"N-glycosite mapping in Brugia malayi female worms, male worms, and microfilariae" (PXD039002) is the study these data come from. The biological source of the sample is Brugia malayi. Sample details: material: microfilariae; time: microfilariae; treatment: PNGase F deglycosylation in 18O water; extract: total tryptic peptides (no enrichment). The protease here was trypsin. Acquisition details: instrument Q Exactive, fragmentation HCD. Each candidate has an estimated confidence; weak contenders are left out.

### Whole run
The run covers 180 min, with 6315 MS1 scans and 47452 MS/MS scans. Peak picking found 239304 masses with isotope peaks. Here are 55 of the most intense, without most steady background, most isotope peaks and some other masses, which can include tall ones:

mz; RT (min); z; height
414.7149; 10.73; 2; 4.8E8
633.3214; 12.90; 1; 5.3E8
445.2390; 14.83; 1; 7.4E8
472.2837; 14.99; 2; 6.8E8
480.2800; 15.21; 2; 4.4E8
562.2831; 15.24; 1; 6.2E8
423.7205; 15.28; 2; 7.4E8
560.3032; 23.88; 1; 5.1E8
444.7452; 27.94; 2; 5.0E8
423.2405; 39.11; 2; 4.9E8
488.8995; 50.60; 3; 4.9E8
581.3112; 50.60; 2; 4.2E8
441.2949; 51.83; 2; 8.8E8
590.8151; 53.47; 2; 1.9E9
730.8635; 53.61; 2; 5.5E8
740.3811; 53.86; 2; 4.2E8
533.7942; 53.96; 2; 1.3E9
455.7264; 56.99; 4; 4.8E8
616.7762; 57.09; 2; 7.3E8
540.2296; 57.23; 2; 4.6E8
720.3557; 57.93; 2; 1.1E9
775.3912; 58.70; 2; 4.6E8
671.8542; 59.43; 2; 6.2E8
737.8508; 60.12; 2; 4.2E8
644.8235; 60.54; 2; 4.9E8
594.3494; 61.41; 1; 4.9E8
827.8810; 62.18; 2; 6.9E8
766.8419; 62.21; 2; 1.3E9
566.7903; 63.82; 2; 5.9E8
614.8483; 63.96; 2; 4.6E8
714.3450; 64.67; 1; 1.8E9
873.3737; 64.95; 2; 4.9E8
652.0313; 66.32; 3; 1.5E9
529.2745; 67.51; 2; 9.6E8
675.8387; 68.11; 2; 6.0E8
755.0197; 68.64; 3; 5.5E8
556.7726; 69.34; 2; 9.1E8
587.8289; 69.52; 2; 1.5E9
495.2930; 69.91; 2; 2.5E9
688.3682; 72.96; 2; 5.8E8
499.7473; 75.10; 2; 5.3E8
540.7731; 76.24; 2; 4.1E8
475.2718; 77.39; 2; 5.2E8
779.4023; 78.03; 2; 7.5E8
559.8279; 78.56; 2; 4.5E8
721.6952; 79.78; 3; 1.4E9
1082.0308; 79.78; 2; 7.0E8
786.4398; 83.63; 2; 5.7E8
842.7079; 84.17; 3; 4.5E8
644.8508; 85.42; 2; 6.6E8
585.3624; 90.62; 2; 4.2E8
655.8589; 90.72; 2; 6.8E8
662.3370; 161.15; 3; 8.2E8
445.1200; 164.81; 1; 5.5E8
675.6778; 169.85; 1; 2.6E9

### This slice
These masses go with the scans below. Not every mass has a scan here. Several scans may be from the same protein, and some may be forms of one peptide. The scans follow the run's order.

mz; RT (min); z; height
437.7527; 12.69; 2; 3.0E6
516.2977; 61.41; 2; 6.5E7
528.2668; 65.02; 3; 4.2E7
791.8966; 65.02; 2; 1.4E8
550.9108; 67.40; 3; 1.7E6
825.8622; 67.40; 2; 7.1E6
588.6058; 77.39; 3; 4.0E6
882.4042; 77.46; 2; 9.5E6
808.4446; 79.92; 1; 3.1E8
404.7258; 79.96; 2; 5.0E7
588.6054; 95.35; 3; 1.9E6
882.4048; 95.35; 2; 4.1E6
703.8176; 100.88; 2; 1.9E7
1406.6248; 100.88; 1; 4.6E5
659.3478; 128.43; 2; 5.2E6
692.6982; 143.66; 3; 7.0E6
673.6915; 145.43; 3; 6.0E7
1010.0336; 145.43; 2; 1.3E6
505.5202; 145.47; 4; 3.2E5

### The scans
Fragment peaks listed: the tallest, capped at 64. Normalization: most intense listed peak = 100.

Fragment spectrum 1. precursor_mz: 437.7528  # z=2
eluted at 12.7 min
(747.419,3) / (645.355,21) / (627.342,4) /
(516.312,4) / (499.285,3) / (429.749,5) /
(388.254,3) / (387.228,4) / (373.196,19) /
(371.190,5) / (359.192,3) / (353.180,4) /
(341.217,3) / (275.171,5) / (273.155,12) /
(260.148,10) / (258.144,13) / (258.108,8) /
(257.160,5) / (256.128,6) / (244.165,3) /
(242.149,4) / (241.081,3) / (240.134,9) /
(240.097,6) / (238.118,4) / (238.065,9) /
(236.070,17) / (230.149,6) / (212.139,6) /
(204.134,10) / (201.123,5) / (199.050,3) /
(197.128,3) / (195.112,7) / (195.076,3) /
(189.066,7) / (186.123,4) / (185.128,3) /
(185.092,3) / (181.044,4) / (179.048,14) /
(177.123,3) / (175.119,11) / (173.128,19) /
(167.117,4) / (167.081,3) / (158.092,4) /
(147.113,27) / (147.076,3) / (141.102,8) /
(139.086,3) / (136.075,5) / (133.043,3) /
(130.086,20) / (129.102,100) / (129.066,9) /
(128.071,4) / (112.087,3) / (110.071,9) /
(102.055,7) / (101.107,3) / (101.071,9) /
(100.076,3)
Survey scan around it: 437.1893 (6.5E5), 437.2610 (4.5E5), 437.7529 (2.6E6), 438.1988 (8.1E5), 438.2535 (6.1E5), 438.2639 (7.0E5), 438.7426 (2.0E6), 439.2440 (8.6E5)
Possible identities:
#1 TKEQLQK (confidence 98%)
Annotated peaks:
ion	m/z
immonium Q	101.07
immonium K	101.11
immonium E	102.06
y1-18	129.10
y1-17	130.09
y1	147.11
b2-18	212.14
b2	230.15
y2-18	257.16
y2-17	258.14
y2	275.17
int. EQL-18	353.18
b3	359.19
int. EQL	371.19
y6^2	387.23
y3	388.25
y4-17	499.29
y4	516.31
y5-18	627.34
y5	645.36

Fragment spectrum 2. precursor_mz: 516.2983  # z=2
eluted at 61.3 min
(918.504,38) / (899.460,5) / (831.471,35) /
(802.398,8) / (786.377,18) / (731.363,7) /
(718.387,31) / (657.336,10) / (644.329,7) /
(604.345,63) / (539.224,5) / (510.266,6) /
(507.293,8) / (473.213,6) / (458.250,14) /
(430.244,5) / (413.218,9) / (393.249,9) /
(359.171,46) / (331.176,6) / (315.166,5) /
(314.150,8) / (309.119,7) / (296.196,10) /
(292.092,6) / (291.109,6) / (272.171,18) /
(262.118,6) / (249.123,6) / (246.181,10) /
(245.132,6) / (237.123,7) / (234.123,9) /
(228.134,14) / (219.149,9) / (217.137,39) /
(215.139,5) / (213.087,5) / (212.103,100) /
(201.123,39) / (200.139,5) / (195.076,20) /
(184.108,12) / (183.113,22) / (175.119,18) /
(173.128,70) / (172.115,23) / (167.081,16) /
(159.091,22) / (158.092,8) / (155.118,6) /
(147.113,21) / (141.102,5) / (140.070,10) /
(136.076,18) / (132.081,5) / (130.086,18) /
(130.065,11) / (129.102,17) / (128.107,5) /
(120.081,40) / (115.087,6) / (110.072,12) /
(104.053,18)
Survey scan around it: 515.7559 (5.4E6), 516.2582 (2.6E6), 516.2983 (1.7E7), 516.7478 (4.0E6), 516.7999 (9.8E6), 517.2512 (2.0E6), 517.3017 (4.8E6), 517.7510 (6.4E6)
Possible identities:
#1 ISLNPNFVK (confidence 99%)
Annotated peaks:
ion	m/z
immonium F	120.08
y1-18	129.10
y1-17	130.09
y1	147.11
a2	173.13
b2-18	183.11
b2	201.12
y2	246.18
b3-18	296.20
int. SLN	315.17
int. PNF	359.17
y3	393.25
int. NPNF	473.21
y4	507.29
y5	604.35
y6	718.39
y7	831.47
y8	918.50

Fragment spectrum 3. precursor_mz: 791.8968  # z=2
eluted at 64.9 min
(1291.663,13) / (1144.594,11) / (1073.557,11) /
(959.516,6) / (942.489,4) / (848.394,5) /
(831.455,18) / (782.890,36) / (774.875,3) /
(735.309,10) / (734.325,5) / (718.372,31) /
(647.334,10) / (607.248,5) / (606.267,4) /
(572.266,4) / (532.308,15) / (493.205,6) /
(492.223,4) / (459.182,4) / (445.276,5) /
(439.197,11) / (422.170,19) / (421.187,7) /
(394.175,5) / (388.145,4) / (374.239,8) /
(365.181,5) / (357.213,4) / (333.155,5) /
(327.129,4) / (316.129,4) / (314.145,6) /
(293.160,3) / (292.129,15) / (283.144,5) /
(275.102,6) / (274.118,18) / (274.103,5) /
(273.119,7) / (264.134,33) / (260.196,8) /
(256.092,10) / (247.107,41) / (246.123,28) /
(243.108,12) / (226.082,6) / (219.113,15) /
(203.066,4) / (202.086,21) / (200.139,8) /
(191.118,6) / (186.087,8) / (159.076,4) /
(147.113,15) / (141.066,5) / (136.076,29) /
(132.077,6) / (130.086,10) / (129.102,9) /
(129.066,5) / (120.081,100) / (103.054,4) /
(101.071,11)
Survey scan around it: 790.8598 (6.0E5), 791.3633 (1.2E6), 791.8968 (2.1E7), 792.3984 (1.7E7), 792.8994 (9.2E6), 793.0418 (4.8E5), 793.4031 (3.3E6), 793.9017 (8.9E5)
Possible identities:
#1 QYFANQIADSANIK (confidence 99%)
Annotated peaks:
ion	m/z
a1	101.07
immonium F	120.08
y1-18	129.10
y1-17	130.09
immonium Y	136.08
int. SA-18	141.07
y1	147.11
int. SA	159.08
int. AN	186.09
int. FA-28	191.12
int. DS	203.07
int. FA	219.11
int. NQ	243.11
int. ADS-18	256.09
y2	260.20
a2	264.13
int. SAN	273.12
int. ADS	274.10
b2-18	274.12
b2-17	275.10
b2	292.13
int. ANQ	314.15
int. FAN	333.16
y3-17	357.21
y3	374.24
int. DSAN	388.15
b3-18	421.19
b3-17	422.17
b3	439.20
y4	445.28
b4-18	492.22
b4-17	493.21
y5	532.31
b5-18	606.27
b5-17	607.25
y6	647.33
y7	718.37
b6-18	734.33
b6-17	735.31
p-18^2	782.89
y8	831.46
b7-17	848.39
y9-17	942.49
y9	959.52
y10	1073.56
y11	1144.59
y12	1291.66

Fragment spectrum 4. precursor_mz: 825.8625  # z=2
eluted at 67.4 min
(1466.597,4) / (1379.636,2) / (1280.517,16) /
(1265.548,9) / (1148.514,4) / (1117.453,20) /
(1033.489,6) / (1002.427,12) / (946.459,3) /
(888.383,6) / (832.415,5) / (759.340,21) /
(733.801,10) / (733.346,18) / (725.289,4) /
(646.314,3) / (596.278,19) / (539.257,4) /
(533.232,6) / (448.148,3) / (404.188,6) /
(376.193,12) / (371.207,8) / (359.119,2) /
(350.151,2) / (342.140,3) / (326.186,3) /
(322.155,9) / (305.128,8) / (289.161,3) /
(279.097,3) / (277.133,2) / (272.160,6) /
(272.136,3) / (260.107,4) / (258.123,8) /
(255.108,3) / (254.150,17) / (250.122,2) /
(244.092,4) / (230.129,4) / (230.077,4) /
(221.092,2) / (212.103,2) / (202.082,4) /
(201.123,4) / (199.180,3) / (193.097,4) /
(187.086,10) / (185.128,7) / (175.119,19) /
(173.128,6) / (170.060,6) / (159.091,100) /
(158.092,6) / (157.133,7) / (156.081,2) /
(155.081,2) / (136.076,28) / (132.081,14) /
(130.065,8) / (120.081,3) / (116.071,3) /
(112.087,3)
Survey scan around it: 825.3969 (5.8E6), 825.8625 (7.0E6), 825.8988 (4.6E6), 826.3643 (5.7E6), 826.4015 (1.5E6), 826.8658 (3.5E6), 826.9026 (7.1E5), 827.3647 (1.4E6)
Possible identities:
#1 IAWYDNEYGYSNR (confidence 99%)
Annotated peaks:
ion	m/z
immonium R-17	112.09
immonium Y	136.08
a2	157.13
y1-17	158.09
immonium W	159.09
y1	175.12
b2	185.13
int. YG-28	193.10
int. SN	202.08
int. YG	221.09
int. DN	230.08
int. AW-28	230.13
int. NE	244.09
int. AW	258.12
y2-17	272.14
int. YD	279.10
y2	289.16
int. WY-28	322.16
int. WY	350.15
int. DNE	359.12
b3	371.21
y3	376.19
y4	539.26
y5	596.28
y11-17^2	725.29
y11^2	733.80
y6	759.34
y7	888.38
y8	1002.43
y9	1117.45
y10	1280.52
y11	1466.60

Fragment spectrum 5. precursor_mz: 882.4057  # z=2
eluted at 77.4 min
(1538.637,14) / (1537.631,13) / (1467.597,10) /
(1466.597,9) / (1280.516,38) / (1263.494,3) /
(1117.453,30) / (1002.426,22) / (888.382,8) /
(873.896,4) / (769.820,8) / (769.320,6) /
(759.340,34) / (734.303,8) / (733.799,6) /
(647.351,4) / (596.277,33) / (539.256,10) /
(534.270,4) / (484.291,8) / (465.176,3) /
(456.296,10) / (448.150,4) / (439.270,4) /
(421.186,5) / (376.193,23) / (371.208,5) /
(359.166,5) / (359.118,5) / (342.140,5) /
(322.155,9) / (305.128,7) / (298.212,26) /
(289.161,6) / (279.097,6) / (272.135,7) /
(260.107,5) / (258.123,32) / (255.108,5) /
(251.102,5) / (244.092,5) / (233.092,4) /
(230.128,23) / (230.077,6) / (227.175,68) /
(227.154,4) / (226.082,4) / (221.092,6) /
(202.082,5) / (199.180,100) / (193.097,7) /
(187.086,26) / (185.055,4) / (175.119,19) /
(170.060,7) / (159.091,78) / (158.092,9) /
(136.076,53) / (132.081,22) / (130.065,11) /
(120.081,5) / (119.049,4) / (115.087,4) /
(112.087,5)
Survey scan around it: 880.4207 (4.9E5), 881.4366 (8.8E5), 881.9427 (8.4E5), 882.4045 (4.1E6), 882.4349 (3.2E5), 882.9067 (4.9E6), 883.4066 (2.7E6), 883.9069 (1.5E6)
Relative to scan 4, this peptide measures about 113.09 Da heavier. Shared peaks include that scan's y5, y6, y7, y8, y9, y10, y11 and y11^2. Moved by the same mass: that scan's b2 to 298.21 (b3 here), b3 to 484.29 (b4 here).
Possible identities:
#1 LIAWYDNEYGYSNR (confidence 99%)
Annotated peaks:
ion	m/z
immonium R-17	112.09
immonium Y	136.08
y1-17	158.09
immonium W	159.09
y1	175.12
int. YG-28	193.10
a2	199.18
int. SN	202.08
int. YG	221.09
int. NE-18	226.08
b2	227.18
int. DN	230.08
int. AW-28	230.13
int. YS-18	233.09
int. NE	244.09
int. YS	251.10
int. AW	258.12
y2-17	272.14
int. YD	279.10
y2	289.16
b3	298.21
int. DNE	359.12
y3-17	359.17
int. IAW	371.21
y3	376.19
int. AWY	421.19
a4	456.30
int. WYD	465.18
b4	484.29
int. IAWY	534.27
y4	539.26
y5	596.28
b5	647.35
y11^2	733.80
y11^2 isotope	734.30
y6	759.34
y12^2	769.32
y12^2 isotope	769.82
p-17^2	873.90
y7	888.38
y8	1002.43
y9	1117.45
y10-17	1263.49
y10	1280.52
y11	1466.60
y11 isotope	1467.60
y12	1537.63
y12 isotope	1538.64

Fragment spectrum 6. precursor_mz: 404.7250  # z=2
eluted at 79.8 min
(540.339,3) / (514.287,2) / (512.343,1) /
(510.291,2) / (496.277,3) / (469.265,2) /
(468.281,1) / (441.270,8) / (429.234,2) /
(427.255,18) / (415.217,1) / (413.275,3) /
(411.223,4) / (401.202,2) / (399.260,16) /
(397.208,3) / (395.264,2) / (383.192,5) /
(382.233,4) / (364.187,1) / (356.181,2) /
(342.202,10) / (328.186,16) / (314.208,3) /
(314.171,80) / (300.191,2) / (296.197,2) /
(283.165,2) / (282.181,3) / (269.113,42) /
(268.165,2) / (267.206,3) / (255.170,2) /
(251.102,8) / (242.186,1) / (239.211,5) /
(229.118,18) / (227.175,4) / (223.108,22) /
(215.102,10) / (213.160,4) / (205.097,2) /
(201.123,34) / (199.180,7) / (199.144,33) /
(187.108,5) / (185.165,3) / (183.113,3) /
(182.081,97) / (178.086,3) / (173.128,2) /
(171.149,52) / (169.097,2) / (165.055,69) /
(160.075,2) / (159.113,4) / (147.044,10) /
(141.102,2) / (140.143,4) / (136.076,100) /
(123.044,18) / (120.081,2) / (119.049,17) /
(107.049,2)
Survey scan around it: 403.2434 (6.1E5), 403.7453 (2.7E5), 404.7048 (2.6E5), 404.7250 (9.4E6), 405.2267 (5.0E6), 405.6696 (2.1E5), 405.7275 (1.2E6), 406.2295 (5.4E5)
Possible identities:
#1 VVDLISY (confidence 95%)
Annotated peaks:
ion	m/z
immonium Y	136.08
a2	171.15
int. IS-28	173.13
y1	182.08
int. IS-18	183.11
int. VD-28	187.11
b2	199.14
int. LI-28	199.18
int. IS	201.12
int. VD	215.10
int. LI	227.18
int. DL	229.12
y2-18	251.10
y2	269.11
int. LIS-18	296.20
b3	314.17
int. LIS	314.21
int. VDL	328.19
int. DLI	342.20
y3-18	364.19
a4	399.26
b4	427.26
int. DLIS	429.23
int. VDLI	441.27
a5	512.34
b5	540.34

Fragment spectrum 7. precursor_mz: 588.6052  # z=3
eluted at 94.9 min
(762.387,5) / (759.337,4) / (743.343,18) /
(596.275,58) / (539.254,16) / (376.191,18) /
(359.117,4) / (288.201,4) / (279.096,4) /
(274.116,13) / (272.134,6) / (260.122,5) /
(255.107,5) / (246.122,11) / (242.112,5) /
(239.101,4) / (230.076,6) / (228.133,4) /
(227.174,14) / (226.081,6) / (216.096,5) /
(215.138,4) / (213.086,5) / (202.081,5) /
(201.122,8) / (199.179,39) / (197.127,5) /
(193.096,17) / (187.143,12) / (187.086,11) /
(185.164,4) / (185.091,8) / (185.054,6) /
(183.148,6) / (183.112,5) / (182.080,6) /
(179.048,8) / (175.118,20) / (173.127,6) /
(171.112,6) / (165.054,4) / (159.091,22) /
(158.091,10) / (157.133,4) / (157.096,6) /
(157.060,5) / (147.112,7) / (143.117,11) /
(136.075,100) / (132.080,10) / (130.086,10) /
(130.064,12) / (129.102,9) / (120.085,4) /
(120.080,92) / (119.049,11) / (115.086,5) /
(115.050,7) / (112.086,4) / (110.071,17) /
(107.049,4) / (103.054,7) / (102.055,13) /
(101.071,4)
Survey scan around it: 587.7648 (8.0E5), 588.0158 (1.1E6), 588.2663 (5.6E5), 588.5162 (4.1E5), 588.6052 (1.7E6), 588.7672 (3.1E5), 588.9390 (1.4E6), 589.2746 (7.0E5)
Same neutral mass as scan 5, at another charge, but 18 min later. Shared peaks include that scan's b2, y1, y3, y4, y5 and y6.
Possible identities:
#1 LIAWYDNEYGYSNR (confidence 99%)
Annotated peaks:
ion	m/z
immonium E	102.06
immonium R-17	112.09
immonium Y	136.08
y1-17	158.09
immonium W	159.09
y1	175.12
a2	199.18
int. SN	202.08
b2	227.17
int. DN	230.08
y2-17	272.13
int. YD	279.10
int. DNE	359.12
y3	376.19
y4	539.25
y5	596.28
y6	759.34

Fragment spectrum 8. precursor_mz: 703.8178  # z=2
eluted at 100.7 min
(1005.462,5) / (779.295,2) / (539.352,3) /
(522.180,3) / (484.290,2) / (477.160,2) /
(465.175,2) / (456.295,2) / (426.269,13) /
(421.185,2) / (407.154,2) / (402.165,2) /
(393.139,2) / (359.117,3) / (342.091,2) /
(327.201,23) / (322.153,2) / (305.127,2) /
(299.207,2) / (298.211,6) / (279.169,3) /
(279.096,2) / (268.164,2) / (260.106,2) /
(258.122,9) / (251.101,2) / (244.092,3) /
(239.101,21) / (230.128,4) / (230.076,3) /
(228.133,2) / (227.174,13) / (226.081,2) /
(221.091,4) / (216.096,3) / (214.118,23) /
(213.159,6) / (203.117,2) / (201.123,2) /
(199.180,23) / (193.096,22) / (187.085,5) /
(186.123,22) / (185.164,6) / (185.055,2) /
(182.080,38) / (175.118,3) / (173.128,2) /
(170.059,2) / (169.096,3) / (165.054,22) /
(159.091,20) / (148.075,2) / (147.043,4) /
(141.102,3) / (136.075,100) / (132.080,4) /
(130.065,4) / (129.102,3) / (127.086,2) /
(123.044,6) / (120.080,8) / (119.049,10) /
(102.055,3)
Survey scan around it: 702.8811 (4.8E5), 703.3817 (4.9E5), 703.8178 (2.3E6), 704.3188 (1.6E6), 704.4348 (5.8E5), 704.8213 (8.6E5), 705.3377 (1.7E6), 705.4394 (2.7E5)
Against scan 7, the neutral mass is about 357.17 Da lighter. Shared peaks include scan 7's b2. Shifted by that mass: that scan's y4 to 182.08 (y1 here), y5 to 239.10 (y2 here), y6 to 402.17 (y3 here).
Possible identities:
#1 LIAWYDNEYGY (confidence 99%)
Annotated peaks:
ion	m/z
immonium E	102.06
immonium Y	136.08
immonium W	159.09
y1	182.08
a2	199.18
int. NE-28	216.10
y2-18	221.09
int. NE-18	226.08
b2	227.17
int. DN	230.08
int. AW-28	230.13
y2	239.10
int. NE	244.09
int. YD-28	251.10
int. AW	258.12
int. YD	279.10
b3	298.21
int. DNE	359.12
int. YDN	393.14
y3	402.17
int. NEY	407.15
int. AWY	421.19
a4	456.30
int. WYD	465.18
b4	484.29
int. YDNE	522.18
b8	1005.46

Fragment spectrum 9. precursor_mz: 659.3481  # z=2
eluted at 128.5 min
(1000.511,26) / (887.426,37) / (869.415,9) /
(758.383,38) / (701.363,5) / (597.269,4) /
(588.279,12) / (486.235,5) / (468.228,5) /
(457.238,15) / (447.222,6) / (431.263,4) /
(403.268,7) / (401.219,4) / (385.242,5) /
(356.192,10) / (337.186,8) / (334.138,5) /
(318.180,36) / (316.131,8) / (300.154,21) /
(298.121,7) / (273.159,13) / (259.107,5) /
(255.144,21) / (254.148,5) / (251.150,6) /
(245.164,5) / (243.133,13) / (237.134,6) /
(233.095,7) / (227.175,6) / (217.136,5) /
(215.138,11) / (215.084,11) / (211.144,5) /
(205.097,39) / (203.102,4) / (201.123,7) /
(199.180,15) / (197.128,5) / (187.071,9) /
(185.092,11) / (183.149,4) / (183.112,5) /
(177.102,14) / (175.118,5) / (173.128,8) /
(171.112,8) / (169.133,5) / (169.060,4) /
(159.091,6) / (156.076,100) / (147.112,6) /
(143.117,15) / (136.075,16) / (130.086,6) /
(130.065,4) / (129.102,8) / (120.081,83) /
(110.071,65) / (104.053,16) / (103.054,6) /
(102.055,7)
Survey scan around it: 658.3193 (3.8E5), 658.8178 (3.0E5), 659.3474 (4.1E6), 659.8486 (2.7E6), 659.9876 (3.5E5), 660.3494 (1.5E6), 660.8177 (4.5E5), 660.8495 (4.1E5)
Possible identities:
#1 FGIIEGLMTTVH (confidence 99%)
Annotated peaks:
ion	m/z
immonium E	102.06
immonium M	104.05
immonium H	110.07
immonium F	120.08
int. GI-28	143.12
y1	156.08
int. EG-18	169.06
int. GI	171.11
int. TV-28	173.13
a2	177.10
int. TV-18	183.11
int. TT-18	185.09
int. EG	187.07
int. II-28	199.18
int. TV	201.12
int. TT	203.10
b2	205.10
int. MT-18	215.08
int. IE-28	215.14
int. II	227.18
int. MT	233.10
y2-18	237.13
int. IE	243.13
y2	255.14
int. IEG	300.15
b3	318.18
y3	356.19
a4	403.27
b4	431.26
y4	457.24
y5	588.28
y6	701.36
y7	758.38
y8-18	869.42
y8	887.43
y9	1000.51

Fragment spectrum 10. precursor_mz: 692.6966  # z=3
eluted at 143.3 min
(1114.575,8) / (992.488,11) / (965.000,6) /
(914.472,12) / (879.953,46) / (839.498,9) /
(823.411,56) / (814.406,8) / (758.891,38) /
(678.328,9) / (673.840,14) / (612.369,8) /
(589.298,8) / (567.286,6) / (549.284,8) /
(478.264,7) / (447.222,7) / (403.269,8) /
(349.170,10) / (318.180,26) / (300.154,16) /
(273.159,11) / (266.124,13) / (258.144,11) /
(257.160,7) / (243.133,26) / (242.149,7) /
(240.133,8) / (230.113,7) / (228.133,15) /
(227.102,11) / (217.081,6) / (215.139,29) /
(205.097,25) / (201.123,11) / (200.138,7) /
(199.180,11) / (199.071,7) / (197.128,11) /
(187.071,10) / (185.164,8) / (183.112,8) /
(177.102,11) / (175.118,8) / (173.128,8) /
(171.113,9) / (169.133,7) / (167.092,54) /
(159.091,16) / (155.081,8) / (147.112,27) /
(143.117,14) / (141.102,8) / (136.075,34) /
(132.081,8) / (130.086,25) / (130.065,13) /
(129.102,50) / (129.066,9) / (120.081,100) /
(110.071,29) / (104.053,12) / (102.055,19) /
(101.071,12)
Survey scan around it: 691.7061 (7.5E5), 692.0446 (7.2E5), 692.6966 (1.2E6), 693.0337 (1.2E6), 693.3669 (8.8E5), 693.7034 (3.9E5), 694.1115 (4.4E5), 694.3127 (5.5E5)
Against scan 9, the neutral mass is about 758.39 Da heavier. Recurring here: that scan's b2 and b3. Moved by the same mass: scan 9's y1 to 914.47 (y8 here), y3 to 1114.58 (y10 here).
Possible identities:
#1 FGIIEGLMTTVH[+57.0215]ATTATQK (confidence 65%)
#2 another sequence or form (confidence 35%)
Annotated peaks:
ion	m/z
immonium Q	101.07
immonium E	102.06
immonium M	104.05
immonium H	110.07
immonium F	120.08
y1-18	129.10
y1-17	130.09
int. GI-28	143.12
y1	147.11
int. GI	171.11
int. TV-28	173.13
a2	177.10
int. TV-18	183.11
int. EG	187.07
int. TV	201.12
b2	205.10
int. IE-28	215.14
int. TQ	230.11
int. IE	243.13
y2-18	257.16
y2-17	258.14
int. H[+57.0215]A	266.12
int. IEG	300.15
b3	318.18
int. LMTT	447.22
y10-17^2	549.28
y12^2	673.84
y14^2	758.89
y15-18^2	814.41
y15^2	823.41
y16^2	879.95
y8	914.47
y18^2	965.00
y10	1114.58

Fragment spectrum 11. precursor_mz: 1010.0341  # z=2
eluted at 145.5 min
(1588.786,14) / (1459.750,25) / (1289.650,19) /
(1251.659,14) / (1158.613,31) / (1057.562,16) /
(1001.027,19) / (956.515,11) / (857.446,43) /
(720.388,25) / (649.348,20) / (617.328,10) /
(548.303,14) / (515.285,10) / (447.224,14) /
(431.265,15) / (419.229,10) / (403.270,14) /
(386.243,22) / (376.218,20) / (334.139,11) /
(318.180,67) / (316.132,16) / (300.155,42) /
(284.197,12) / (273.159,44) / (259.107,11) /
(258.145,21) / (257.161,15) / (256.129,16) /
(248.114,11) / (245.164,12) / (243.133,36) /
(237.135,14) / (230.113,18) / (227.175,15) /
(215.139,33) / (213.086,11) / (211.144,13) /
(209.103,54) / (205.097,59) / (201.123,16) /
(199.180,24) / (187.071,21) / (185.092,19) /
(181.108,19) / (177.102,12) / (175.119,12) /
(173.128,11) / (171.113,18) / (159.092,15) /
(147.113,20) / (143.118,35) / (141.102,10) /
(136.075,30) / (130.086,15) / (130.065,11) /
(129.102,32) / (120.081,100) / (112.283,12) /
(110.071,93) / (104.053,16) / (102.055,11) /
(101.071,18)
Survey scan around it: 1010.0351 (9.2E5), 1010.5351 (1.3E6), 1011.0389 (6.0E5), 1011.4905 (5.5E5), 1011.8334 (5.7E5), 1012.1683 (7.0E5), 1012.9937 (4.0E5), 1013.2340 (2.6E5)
Relative to scan 9, this peptide measures about 701.37 Da heavier. Recurring here: that scan's b2, b3 and b4. Moved by the same mass: scan 9's y1 to 857.45 (y8 here), y2 to 956.52 (y9 here), y3 to 1057.56 (y10 here), y4 to 1158.61 (y11 here), y5 to 1289.65 (y12 here).
Possible identities:
#1 FGIIEGLMTTVHATTATQK (confidence 99%)
Annotated peaks:
ion	m/z
immonium Q	101.07
immonium E	102.06
immonium M	104.05
immonium H	110.07
immonium F	120.08
y1-18	129.10
y1-17	130.09
int. GI-28	143.12
y1	147.11
int. GI	171.11
int. TV-28	173.13
a2	177.10
int. HA-28	181.11
int. EG	187.07
int. II-28	199.18
int. TV	201.12
b2	205.10
int. HA	209.10
int. IE-28	215.14
int. II	227.18
int. TQ	230.11
int. VH	237.14
int. IE	243.13
y2-18	257.16
y2-17	258.15
int. GII	284.20
int. IEG	300.16
b3	318.18
y3	376.22
a4	403.27
b4	431.27
int. LMTT	447.22
y5	548.30
b6	617.33
y6	649.35
y7	720.39
y8	857.45
y9	956.52
p-18^2	1001.03
y10	1057.56
y11	1158.61
y12	1289.65
y14	1459.75
y15	1588.79

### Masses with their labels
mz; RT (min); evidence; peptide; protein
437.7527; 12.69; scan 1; TKEQLQK; bma-srp-2.5
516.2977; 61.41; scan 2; ISLNPNFVK; G3PD
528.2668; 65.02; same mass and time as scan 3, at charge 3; QYFANQIADSANIK; bma-srp-2.5
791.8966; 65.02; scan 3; QYFANQIADSANIK; bma-srp-2.5
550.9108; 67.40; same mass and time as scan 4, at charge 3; IAWYDNEYGYSNR; G3PD
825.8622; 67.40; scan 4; IAWYDNEYGYSNR; G3PD
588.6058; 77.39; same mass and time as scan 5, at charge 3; LIAWYDNEYGYSNR; G3PD
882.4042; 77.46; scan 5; LIAWYDNEYGYSNR; G3PD
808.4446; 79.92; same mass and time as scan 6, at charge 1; VVDLISY; G3PD
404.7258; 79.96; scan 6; VVDLISY; G3PD
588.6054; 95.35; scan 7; LIAWYDNEYGYSNR; G3PD
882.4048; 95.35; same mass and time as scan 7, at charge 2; LIAWYDNEYGYSNR; G3PD
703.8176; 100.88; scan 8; LIAWYDNEYGY; G3PD
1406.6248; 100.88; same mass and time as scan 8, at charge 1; LIAWYDNEYGY; G3PD
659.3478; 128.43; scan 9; FGIIEGLMTTVH; G3PD
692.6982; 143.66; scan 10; FGIIEGLMTTVH[+57.0215]ATTATQK (uncertain); G3PD, if the peptide is right
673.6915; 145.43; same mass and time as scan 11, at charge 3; FGIIEGLMTTVHATTATQK; G3PD
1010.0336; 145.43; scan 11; FGIIEGLMTTVHATTATQK; G3PD
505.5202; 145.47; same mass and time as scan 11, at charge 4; FGIIEGLMTTVHATTATQK; G3PD

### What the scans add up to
- Scans 1 and 3: 2 peptides of Bm1988, isoform b (bma-srp-2.5, A0A0J9XMW6). These scans cover residues 71-77 and 90-103 of its 390 residues.
- Scans 2, 4, 5, 6, 7, 8, 9 and 11: 7 peptides of Glyceraldehyde-3-phosphate dehydrogenase (G3PD, P48812). These scans cover residues 173-191 and 306-335 of its 339 residues. Scan 10 may belong here too.